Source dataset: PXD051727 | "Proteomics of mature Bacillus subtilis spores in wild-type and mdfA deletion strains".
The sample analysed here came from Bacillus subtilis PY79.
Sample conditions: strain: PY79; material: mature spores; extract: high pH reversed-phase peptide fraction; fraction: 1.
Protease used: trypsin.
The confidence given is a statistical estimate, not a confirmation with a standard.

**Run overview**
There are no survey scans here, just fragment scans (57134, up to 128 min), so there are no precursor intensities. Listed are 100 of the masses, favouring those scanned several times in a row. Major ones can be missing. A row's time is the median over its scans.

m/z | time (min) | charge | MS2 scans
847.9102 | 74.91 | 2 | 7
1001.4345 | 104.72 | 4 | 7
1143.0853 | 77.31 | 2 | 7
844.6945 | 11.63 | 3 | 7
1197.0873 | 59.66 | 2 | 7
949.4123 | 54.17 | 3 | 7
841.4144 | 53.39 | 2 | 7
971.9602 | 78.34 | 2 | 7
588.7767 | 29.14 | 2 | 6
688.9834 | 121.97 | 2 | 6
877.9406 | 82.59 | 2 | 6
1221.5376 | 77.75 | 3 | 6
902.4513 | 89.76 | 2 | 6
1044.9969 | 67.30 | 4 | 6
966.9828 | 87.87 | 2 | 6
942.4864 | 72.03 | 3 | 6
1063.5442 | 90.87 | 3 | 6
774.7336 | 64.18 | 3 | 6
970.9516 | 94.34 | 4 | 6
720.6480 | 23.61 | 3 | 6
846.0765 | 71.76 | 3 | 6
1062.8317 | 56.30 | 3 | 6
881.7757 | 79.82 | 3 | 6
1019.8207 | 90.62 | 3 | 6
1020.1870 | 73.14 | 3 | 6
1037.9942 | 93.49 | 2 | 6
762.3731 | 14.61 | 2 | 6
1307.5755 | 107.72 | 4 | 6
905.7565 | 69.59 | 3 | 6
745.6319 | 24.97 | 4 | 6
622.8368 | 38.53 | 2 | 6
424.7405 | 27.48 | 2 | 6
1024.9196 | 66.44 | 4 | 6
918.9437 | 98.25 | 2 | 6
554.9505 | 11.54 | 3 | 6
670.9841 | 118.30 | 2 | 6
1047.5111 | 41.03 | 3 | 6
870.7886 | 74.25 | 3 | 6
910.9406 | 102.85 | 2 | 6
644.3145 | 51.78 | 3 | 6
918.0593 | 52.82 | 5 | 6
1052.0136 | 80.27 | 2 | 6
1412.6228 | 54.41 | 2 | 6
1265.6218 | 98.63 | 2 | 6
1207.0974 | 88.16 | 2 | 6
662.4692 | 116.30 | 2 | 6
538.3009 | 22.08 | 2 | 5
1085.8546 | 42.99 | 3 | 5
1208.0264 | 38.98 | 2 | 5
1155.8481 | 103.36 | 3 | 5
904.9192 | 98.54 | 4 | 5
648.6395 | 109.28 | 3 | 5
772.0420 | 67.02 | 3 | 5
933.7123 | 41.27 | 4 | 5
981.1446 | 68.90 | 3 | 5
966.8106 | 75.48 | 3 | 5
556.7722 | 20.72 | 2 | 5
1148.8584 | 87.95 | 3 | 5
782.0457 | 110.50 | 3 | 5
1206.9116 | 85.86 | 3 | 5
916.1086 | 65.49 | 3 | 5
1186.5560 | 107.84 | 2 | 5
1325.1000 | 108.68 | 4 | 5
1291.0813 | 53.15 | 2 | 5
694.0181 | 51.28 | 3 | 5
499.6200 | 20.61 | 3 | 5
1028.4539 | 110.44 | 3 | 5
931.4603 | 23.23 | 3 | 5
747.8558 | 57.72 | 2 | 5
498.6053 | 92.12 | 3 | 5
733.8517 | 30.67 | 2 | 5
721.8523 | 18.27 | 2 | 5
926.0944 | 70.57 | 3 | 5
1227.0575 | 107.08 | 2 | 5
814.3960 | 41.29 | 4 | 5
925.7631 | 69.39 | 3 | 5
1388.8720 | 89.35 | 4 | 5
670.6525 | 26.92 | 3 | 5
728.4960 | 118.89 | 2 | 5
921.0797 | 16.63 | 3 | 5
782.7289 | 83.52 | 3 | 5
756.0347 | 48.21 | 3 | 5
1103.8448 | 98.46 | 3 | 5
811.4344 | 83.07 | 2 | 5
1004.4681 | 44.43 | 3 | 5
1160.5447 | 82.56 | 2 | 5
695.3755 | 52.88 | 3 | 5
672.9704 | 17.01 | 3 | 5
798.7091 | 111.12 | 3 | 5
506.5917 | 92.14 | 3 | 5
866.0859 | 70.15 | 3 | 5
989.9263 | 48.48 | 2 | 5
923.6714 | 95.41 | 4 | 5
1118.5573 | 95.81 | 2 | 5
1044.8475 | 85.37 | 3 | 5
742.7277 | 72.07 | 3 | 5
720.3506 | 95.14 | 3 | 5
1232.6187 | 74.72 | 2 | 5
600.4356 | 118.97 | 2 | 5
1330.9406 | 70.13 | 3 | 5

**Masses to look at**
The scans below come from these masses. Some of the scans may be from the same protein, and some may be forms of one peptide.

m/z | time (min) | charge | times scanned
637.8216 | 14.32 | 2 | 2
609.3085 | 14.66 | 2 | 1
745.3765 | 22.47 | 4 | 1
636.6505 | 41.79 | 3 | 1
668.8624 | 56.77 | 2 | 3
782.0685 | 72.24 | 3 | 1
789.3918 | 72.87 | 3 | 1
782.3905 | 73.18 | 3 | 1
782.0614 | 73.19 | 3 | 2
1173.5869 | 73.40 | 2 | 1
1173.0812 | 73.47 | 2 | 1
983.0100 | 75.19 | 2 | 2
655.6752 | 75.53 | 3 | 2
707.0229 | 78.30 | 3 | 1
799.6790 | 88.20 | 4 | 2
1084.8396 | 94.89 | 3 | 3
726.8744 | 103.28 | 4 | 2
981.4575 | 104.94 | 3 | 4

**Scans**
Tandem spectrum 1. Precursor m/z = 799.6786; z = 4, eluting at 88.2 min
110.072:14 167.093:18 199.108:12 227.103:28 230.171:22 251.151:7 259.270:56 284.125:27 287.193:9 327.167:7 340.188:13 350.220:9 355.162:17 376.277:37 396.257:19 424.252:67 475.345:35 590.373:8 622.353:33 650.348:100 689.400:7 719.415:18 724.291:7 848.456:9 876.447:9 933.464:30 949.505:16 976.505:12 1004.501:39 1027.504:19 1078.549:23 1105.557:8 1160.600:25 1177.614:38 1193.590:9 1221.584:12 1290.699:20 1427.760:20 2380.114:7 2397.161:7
First choice: (+229.16)-GHPEPEGAVGVAPEIVHLVETEEDVK(+229.16)
P(correct): 99%
Ion assignments: H immonium (110.072) | int. PE-CO (199.108) | int. PE (227.103) | whole tag (230.171) | int. HL (251.151) | int. PEG (284.125) | b1 (287.193) | int. PEI (340.188) | int. IVH (350.220) | int. PEGA (355.162) | y1 (376.277) | a2 (396.257) | b2 (424.252) | y2 (475.345) | y3 (590.373) | a4 (622.353) | b4 (650.348) | int. PEIVHL (689.400) | y4 (719.415) | y5 (848.456) | b6 (876.447) | b7 (933.464) | y6 (949.505) | a8 (976.505) | b8 (1004.501) | y7 (1078.549) | b10 (1160.600) | y8 (1177.614) | y9 (1290.699) | b13 (1427.760)

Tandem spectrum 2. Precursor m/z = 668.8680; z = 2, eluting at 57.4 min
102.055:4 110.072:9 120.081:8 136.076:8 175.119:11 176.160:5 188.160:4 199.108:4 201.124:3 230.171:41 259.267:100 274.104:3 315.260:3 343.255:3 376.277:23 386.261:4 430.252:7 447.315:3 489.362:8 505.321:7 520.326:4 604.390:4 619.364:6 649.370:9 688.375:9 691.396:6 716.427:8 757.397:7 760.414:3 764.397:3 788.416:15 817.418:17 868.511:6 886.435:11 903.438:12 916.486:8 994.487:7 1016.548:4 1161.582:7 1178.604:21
First choice: (+229.16)-ITEDEVVFR
P(correct): 99%
Ion assignments: E immonium (102.055) | F immonium (120.081) | y1 (175.119) | whole tag (230.171) | a1 (315.260) | b1 (343.255) | y4 (520.326) | y5 (649.370) | b4 (688.375) | y6 (764.397) | b5 (817.418) | b6 (916.486) | y8 (994.487)

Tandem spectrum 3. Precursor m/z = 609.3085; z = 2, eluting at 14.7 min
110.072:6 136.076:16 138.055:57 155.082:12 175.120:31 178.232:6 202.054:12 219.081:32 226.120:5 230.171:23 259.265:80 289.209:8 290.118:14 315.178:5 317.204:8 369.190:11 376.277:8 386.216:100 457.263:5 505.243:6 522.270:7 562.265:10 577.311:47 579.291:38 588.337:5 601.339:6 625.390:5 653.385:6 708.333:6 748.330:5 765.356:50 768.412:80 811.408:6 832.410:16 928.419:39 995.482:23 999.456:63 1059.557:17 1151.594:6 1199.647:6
First choice: (+229.16)-SM(+15.99)GPVDPNR
P(correct): 35%
Ion assignments: y1 (175.120) | whole tag (230.171) | a1 (289.209) | b1 (317.204) | y3-NH3 (369.190) | y3 (386.216) | b3-CH4SO (457.263) | precursor-CH4SO++ (577.311) | b5-CH4SO (653.385) | b6-CH4SO (768.412) | b6 (832.410)

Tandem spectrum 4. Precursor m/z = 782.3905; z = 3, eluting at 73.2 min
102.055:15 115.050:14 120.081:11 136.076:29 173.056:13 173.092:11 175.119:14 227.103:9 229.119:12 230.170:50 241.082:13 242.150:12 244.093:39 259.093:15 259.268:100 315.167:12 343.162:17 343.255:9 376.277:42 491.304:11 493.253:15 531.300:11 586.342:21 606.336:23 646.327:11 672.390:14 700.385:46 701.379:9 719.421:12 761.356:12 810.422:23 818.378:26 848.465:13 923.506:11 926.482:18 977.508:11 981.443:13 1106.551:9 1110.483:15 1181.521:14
First choice: (+229.16)-TAEN(+0.98)DGYEAIQLGFDDK(+229.16)
P(correct): 99%
Ion assignments: E immonium (102.055) | F immonium (120.081) | Y immonium (136.076) | whole tag (230.170) | y1 (376.277) | y2 (491.304) | b3 (531.300) | y3 (606.336) | b4 (646.327) | b5 (761.356) | y5 (810.422) | b6 (818.378) | y6 (923.506) | b7 (981.443) | b8 (1110.483) | b9 (1181.521)

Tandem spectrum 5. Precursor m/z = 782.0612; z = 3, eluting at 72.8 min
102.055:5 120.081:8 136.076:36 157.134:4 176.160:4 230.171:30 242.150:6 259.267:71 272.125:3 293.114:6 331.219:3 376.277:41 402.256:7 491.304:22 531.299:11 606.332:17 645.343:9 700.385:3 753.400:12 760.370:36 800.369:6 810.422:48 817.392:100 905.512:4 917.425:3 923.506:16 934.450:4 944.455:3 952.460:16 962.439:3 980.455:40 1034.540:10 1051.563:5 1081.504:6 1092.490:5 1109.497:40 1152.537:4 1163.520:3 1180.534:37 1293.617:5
Against scan 4, this peptide measures about 0.99 Da lighter. Shared peaks include that scan's b3, y1, y2, y3, y5 and y6. Moved by the same mass: that scan's b4 to 645.343, b5 to 760.370, b6 to 817.392, b7 to 980.455, b8 to 1109.497.
First choice: (+229.16)-TAENDGYEAIQLGFDDK(+229.16)
P(correct): 99%
Ion assignments: E immonium (102.055) | F immonium (120.081) | Y immonium (136.076) | whole tag (230.171) | int. IQ (242.150) | int. YE (293.114) | b1 (331.219) | y1 (376.277) | b2 (402.256) | y2 (491.304) | b3 (531.299) | y3 (606.332) | b4 (645.343) | y4 (753.400) | b5 (760.370) | b6-NH3 (800.369) | y5 (810.422) | b6 (817.392) | y6 (923.506) | a7 (952.460) | b7-H2O (962.439) | b7 (980.455) | y7-NH3 (1034.540) | y7 (1051.563) | a8 (1081.504) | b8 (1109.497) | a9 (1152.537) | b9 (1180.534) | b10 (1293.617)

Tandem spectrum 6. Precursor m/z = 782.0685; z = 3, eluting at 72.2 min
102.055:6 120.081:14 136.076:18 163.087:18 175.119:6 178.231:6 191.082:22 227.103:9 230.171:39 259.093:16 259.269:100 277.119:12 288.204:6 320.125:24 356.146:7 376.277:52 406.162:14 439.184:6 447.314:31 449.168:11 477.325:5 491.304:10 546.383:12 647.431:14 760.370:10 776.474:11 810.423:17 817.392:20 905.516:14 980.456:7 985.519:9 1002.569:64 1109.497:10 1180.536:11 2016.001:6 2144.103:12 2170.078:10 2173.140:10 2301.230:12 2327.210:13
The same precursor as scan 5. Recurring here: that scan's b5, b6, b7, b8, b9, y1, y2 and y5.
First choice: (+229.16)-TAENDGYEAIQLGFDDK(+229.16)
P(correct): 90%
Ion assignments: E immonium (102.055) | F immonium (120.081) | Y immonium (136.076) | whole tag (230.171) | int. GFD (320.125) | y1 (376.277) | y2 (491.304) | b5 (760.370) | y5 (810.423) | b6 (817.392) | b7 (980.456) | b8 (1109.497) | b9 (1180.536)

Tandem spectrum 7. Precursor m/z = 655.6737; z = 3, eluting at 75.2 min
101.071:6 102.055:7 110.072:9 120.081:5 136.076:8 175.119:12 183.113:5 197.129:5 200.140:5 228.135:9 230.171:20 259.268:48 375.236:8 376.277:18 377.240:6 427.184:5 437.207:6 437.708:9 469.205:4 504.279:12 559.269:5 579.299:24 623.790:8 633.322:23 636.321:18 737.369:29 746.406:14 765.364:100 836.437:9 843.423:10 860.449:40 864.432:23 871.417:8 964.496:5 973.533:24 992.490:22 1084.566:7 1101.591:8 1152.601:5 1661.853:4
First choice: (+229.16)-FSDGEVQINIEESIR
P(correct): 99%
Ion assignments: Q immonium (101.071) | E immonium (102.055) | F immonium (120.081) | y1 (175.119) | int. VQ-CO (200.140) | int. VQ (228.135) | whole tag (230.171) | y3 (375.236) | b1 (377.240) | y4 (504.279) | b3 (579.299) | y5 (633.322) | b4 (636.321) | a5 (737.369) | y6 (746.406) | b5 (765.364) | a6 (836.437) | y7-NH3 (843.423) | y7 (860.449) | b6 (864.432) | a7 (964.496) | y8 (973.533) | b7 (992.490) | y9-NH3 (1084.566) | y9 (1101.591)

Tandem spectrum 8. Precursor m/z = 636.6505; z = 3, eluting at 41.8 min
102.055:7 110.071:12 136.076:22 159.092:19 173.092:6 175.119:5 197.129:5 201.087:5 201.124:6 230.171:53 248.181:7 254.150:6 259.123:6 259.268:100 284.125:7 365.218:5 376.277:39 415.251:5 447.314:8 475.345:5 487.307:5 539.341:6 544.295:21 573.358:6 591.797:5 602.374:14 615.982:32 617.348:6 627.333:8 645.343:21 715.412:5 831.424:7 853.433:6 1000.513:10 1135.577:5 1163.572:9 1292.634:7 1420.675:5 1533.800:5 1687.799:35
First choice: (+229.16)-NAETWEDEK(+229.16)QEA
P(correct): 90%
Ion assignments: E immonium (102.055) | W immonium (159.092) | y2-H2O (201.087) | whole tag (230.171) | b2 (415.251) | b3 (544.295) | a4 (617.348) | b4-H2O (627.333) | b4 (645.343) | b5 (831.424)

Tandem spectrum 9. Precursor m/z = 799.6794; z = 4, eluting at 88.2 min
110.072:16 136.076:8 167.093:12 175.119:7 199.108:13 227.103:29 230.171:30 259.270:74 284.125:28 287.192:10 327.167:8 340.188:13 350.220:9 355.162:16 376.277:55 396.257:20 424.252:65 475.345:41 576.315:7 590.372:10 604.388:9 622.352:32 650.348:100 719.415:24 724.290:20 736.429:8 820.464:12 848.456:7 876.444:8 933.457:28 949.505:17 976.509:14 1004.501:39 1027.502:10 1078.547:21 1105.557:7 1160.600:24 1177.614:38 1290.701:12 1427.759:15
Same precursor as scan 1 and at about the same time. The peaks in common include scan 1's y2, y3, y4, y5, y6, y7, y8 and y9.
First choice: (+229.16)-GHPEPEGAVGVAPEIVHLVETEEDVK(+229.16)
P(correct): 99%
Ion assignments: H immonium (110.072) | int. PE-CO (199.108) | int. PE (227.103) | whole tag (230.171) | int. PEG (284.125) | b1 (287.192) | int. PEI (340.188) | int. IVH (350.220) | int. PEGA (355.162) | y1 (376.277) | a2 (396.257) | b2 (424.252) | y2 (475.345) | int. PEIVH (576.315) | y3 (590.372) | a4 (622.352) | b4 (650.348) | y4 (719.415) | y12++ (820.464) | y5 (848.456) | b6 (876.444) | b7 (933.457) | y6 (949.505) | a8 (976.509) | b8 (1004.501) | y7 (1078.547) | b10 (1160.600) | y8 (1177.614) | y9 (1290.701) | b13 (1427.759)

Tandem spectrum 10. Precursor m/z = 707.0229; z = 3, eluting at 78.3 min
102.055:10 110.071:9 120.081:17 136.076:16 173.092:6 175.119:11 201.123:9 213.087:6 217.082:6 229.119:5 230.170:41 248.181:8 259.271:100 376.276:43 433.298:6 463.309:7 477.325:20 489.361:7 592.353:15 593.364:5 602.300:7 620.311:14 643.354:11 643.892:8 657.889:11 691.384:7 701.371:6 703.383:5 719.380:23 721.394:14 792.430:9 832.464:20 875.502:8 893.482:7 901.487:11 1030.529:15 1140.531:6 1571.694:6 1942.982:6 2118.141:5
First choice: unassigned

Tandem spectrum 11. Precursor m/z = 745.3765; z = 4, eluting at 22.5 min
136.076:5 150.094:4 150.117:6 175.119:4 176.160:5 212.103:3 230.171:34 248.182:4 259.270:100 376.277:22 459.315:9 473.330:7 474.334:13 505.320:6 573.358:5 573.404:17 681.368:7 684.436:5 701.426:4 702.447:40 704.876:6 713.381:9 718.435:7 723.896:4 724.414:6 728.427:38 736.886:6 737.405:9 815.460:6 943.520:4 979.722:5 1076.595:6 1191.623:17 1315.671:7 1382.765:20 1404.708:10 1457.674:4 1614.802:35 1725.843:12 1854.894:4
First choice: (+229.16)-GNVVNSIYN(+0.98)YPTHQTFFSSSEK(+229.16)
P(correct): 45%
Ion assignments: Y immonium (136.076) | whole tag (230.171) | y1 (376.277) | y2 (505.320) | b8 (1076.595) | b9 (1191.623)

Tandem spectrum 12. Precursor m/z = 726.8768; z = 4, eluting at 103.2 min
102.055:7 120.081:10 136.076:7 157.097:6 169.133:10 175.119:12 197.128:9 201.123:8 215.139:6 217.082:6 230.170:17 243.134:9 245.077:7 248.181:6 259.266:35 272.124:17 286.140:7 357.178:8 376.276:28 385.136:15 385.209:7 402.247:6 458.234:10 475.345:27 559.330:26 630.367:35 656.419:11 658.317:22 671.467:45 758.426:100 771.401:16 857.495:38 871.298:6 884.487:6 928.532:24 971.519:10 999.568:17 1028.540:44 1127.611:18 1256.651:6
First choice: unidentified

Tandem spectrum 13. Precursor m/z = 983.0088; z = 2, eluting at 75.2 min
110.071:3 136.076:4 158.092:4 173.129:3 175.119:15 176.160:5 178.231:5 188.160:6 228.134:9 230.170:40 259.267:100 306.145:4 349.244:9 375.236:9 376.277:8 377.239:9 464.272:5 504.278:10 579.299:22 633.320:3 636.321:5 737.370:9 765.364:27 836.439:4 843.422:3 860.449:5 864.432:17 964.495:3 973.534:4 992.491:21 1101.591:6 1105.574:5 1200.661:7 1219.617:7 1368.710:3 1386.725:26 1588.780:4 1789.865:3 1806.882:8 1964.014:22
The same neutral mass as scan 7, at another charge and at about the same time. Recurring here: that scan's b7, y1, y3, y4, y5, y7, y8 and y9.
First choice: (+229.16)-FSDGEVQINIEESIR
P(correct): 99%
Ion assignments: y1-NH3 (158.092) | y1 (175.119) | int. VQ (228.134) | whole tag (230.170) | a1 (349.244) | y3 (375.236) | b1 (377.239) | b2 (464.272) | y4 (504.278) | b3 (579.299) | y5 (633.320) | b4 (636.321) | a5 (737.370) | b5 (765.364) | a6 (836.439) | y7-NH3 (843.422) | y7 (860.449) | b6 (864.432) | a7 (964.495) | y8 (973.534) | b7 (992.491) | y9 (1101.591) | b8 (1105.574) | y10 (1200.661) | b9 (1219.617) | y12-H2O (1368.710) | y12 (1386.725) | y14 (1588.780)

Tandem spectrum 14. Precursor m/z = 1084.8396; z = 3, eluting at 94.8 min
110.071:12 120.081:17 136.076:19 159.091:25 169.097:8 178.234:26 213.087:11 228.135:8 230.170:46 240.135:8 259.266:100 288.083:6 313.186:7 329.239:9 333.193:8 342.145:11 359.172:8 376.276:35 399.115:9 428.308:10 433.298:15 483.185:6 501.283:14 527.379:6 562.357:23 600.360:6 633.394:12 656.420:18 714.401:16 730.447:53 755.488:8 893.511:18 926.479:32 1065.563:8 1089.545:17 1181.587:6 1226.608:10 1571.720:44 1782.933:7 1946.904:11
First choice: none found

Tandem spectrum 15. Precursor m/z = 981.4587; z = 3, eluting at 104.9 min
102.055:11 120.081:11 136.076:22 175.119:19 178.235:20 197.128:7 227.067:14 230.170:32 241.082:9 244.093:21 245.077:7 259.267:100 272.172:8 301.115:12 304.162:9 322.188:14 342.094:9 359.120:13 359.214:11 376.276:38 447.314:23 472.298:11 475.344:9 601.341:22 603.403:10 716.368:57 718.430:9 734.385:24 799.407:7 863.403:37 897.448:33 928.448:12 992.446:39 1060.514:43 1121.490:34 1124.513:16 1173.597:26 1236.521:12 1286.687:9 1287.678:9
First choice: (+229.16)-EIEDM(+15.99)EEDQDLLLYYSLM(+15.99)EFR
P(correct): 99%
Ion assignments: E immonium (102.055) | F immonium (120.081) | Y immonium (136.076) | y1 (175.119) | whole tag (230.170) | y2 (322.188) | int. DQD (359.120) | b1 (359.214) | b2 (472.298) | b3 (601.341) | b4 (716.368) | y6-CH4SO (734.385) | b5-CH4SO (799.407) | b5 (863.403) | y7-CH4SO (897.448) | b6-CH4SO (928.448) | b6 (992.446) | y8-CH4SO (1060.514) | b7 (1121.490) | y8 (1124.513) | y9-CH4SO (1173.597) | b8 (1236.521) | y10-CH4SO (1286.687)

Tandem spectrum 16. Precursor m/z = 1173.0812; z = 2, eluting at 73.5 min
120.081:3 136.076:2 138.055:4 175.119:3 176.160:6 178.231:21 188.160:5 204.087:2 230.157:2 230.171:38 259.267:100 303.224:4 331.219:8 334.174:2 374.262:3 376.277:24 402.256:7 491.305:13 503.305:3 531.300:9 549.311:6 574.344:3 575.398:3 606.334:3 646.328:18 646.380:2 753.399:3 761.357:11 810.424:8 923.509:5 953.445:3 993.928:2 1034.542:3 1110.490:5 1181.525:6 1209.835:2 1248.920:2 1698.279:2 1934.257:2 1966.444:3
The same neutral mass as scan 4, at another charge and at about the same time. The peaks in common include scan 4's b5, b8, b9, y1, y2, y3, y5 and y6.
First choice: (+229.16)-TAEN(+0.98)DGYEAIQLGFDDK(+229.16)
P(correct): 99%
Ion assignments: F immonium (120.081) | Y immonium (136.076) | whole tag (230.171) | a1 (303.224) | b1 (331.219) | a2 (374.262) | y1 (376.277) | b2 (402.256) | y2 (491.305) | a3 (503.305) | b3 (531.300) | y3 (606.334) | b4 (646.328) | y4 (753.399) | b5 (761.357) | y5 (810.424) | y6 (923.509) | y7-NH3 (1034.542) | b8 (1110.490) | b9 (1181.525)

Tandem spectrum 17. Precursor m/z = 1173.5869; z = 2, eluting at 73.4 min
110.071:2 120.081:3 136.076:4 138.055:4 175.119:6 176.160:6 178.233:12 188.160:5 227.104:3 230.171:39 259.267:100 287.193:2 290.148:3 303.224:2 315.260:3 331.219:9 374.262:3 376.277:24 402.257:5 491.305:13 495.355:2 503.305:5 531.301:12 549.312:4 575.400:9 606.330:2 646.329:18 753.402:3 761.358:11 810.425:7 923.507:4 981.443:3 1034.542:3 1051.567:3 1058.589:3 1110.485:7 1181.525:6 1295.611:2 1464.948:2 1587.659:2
First choice: (+229.16)-TAEN(+0.98)DGYEAIQLGFDDK(+229.16) at M+1
P(correct): 90%
Ion assignments: F immonium (120.081) | Y immonium (136.076) | whole tag (230.171) | a1 (303.224) | b1 (331.219) | a2 (374.262) | y1 (376.277) | b2 (402.257) | y2 (491.305) | a3 (503.305) | b3 (531.301) | y3 (606.330) | b4 (646.329) | y4 (753.402) | b5 (761.358) | y5 (810.425) | y6 (923.507) | b7 (981.443) | y7-NH3 (1034.542) | y7 (1051.567) | b8 (1110.485) | b9 (1181.525)

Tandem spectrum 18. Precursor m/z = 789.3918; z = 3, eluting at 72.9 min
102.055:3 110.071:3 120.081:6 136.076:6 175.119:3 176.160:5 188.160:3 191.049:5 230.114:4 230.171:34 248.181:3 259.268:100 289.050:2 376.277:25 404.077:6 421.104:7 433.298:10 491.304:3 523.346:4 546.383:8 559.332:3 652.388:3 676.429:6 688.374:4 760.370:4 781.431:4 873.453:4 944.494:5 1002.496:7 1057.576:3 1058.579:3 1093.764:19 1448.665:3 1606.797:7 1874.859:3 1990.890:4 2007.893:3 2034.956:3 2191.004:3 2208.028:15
First choice: no reliable match

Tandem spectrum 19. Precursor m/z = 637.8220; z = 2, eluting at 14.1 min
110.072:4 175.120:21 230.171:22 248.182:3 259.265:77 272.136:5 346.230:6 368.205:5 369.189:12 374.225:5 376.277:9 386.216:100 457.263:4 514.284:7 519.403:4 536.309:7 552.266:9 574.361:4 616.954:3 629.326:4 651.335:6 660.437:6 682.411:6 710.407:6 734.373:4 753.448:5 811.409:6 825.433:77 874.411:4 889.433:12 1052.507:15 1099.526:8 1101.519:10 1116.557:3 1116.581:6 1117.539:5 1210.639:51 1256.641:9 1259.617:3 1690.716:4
First choice: (+229.16)-GSM(+15.99)GPVDPNR
P(correct): 45%
Ion assignments: y1 (175.120) | whole tag (230.171) | y2-NH3 (272.136) | a2 (346.230) | y3-H2O (368.205) | y3-NH3 (369.189) | b2 (374.225) | y3 (386.216) | b3-CH4SO (457.263) | b4-CH4SO (514.284) | b6-CH4SO (710.407) | b7-CH4SO (825.433) | b7 (889.433)

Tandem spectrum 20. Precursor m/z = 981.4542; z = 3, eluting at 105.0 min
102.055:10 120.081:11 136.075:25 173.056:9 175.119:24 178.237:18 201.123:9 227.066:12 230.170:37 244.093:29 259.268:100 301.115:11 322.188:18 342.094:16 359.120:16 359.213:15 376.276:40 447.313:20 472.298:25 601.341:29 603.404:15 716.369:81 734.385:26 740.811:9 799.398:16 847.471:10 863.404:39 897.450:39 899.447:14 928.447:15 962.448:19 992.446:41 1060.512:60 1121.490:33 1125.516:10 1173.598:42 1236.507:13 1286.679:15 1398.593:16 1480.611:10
Same precursor as scan 15 and at about the same time. Shared peaks include that scan's b3, b4, b5, b6, b7, b8, y1 and y2.
First choice: (+229.16)-EIEDM(+15.99)EEDQDLLLYYSLM(+15.99)EFR
P(correct): 99%
Ion assignments: E immonium (102.055) | F immonium (120.081) | Y immonium (136.075) | y1 (175.119) | whole tag (230.170) | y2 (322.188) | int. DQD (359.120) | b1 (359.213) | b2 (472.298) | b3 (601.341) | b4 (716.369) | y6-CH4SO (734.385) | b5 (863.404) | y7-CH4SO (897.450) | b6-CH4SO (928.447) | b6 (992.446) | y8-CH4SO (1060.512) | b7 (1121.490) | y9-CH4SO (1173.598) | b8 (1236.507) | y10-CH4SO (1286.679)

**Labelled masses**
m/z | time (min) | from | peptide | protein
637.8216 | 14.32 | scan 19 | (+229.16)-GSM(+15.99)GPVDPNR (only a guess) | rplC, if the peptide is right
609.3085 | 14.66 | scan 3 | (+229.16)-SM(+15.99)GPVDPNR (only a guess) | rplC, if the peptide is right
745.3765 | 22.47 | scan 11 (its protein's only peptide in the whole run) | (+229.16)-GNVVNSIYN(+0.98)YPTHQTFFSSSEK(+229.16) (only a guess) | YpdA family putative bacillithiol disulfide reductase (A0A8I1WCL6), if the peptide is right (rests on one peptide)
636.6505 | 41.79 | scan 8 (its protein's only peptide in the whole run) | (+229.16)-NAETWEDEK(+229.16)QEA | alsT (rests on one peptide)
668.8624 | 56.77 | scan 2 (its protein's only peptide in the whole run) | (+229.16)-ITEDEVVFR | YpdA family putative bacillithiol disulfide reductase (A0A8I1WCL6) (rests on one peptide)
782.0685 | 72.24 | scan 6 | (+229.16)-TAENDGYEAIQLGFDDK(+229.16) | rplC
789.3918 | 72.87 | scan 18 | no label | -
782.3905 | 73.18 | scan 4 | (+229.16)-TAEN(+0.98)DGYEAIQLGFDDK(+229.16) | rplC
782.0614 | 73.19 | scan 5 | (+229.16)-TAENDGYEAIQLGFDDK(+229.16) | rplC
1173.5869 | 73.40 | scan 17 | (+229.16)-TAEN(+0.98)DGYEAIQLGFDDK(+229.16) at M+1 | rplC
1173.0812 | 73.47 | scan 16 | (+229.16)-TAEN(+0.98)DGYEAIQLGFDDK(+229.16) | rplC
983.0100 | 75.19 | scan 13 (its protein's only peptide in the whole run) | (+229.16)-FSDGEVQINIEESIR | prs (rests on one peptide)
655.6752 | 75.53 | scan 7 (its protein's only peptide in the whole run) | (+229.16)-FSDGEVQINIEESIR | prs (rests on one peptide)
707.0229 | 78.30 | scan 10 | no label | -
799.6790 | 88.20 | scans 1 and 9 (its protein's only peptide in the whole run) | (+229.16)-GHPEPEGAVGVAPEIVHLVETEEDVK(+229.16) | ispH (rests on one peptide)
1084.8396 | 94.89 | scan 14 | no label | -
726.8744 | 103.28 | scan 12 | no label | -
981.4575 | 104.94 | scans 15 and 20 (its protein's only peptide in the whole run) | (+229.16)-EIEDM(+15.99)EEDQDLLLYYSLM(+15.99)EFR | rapA (rests on one peptide)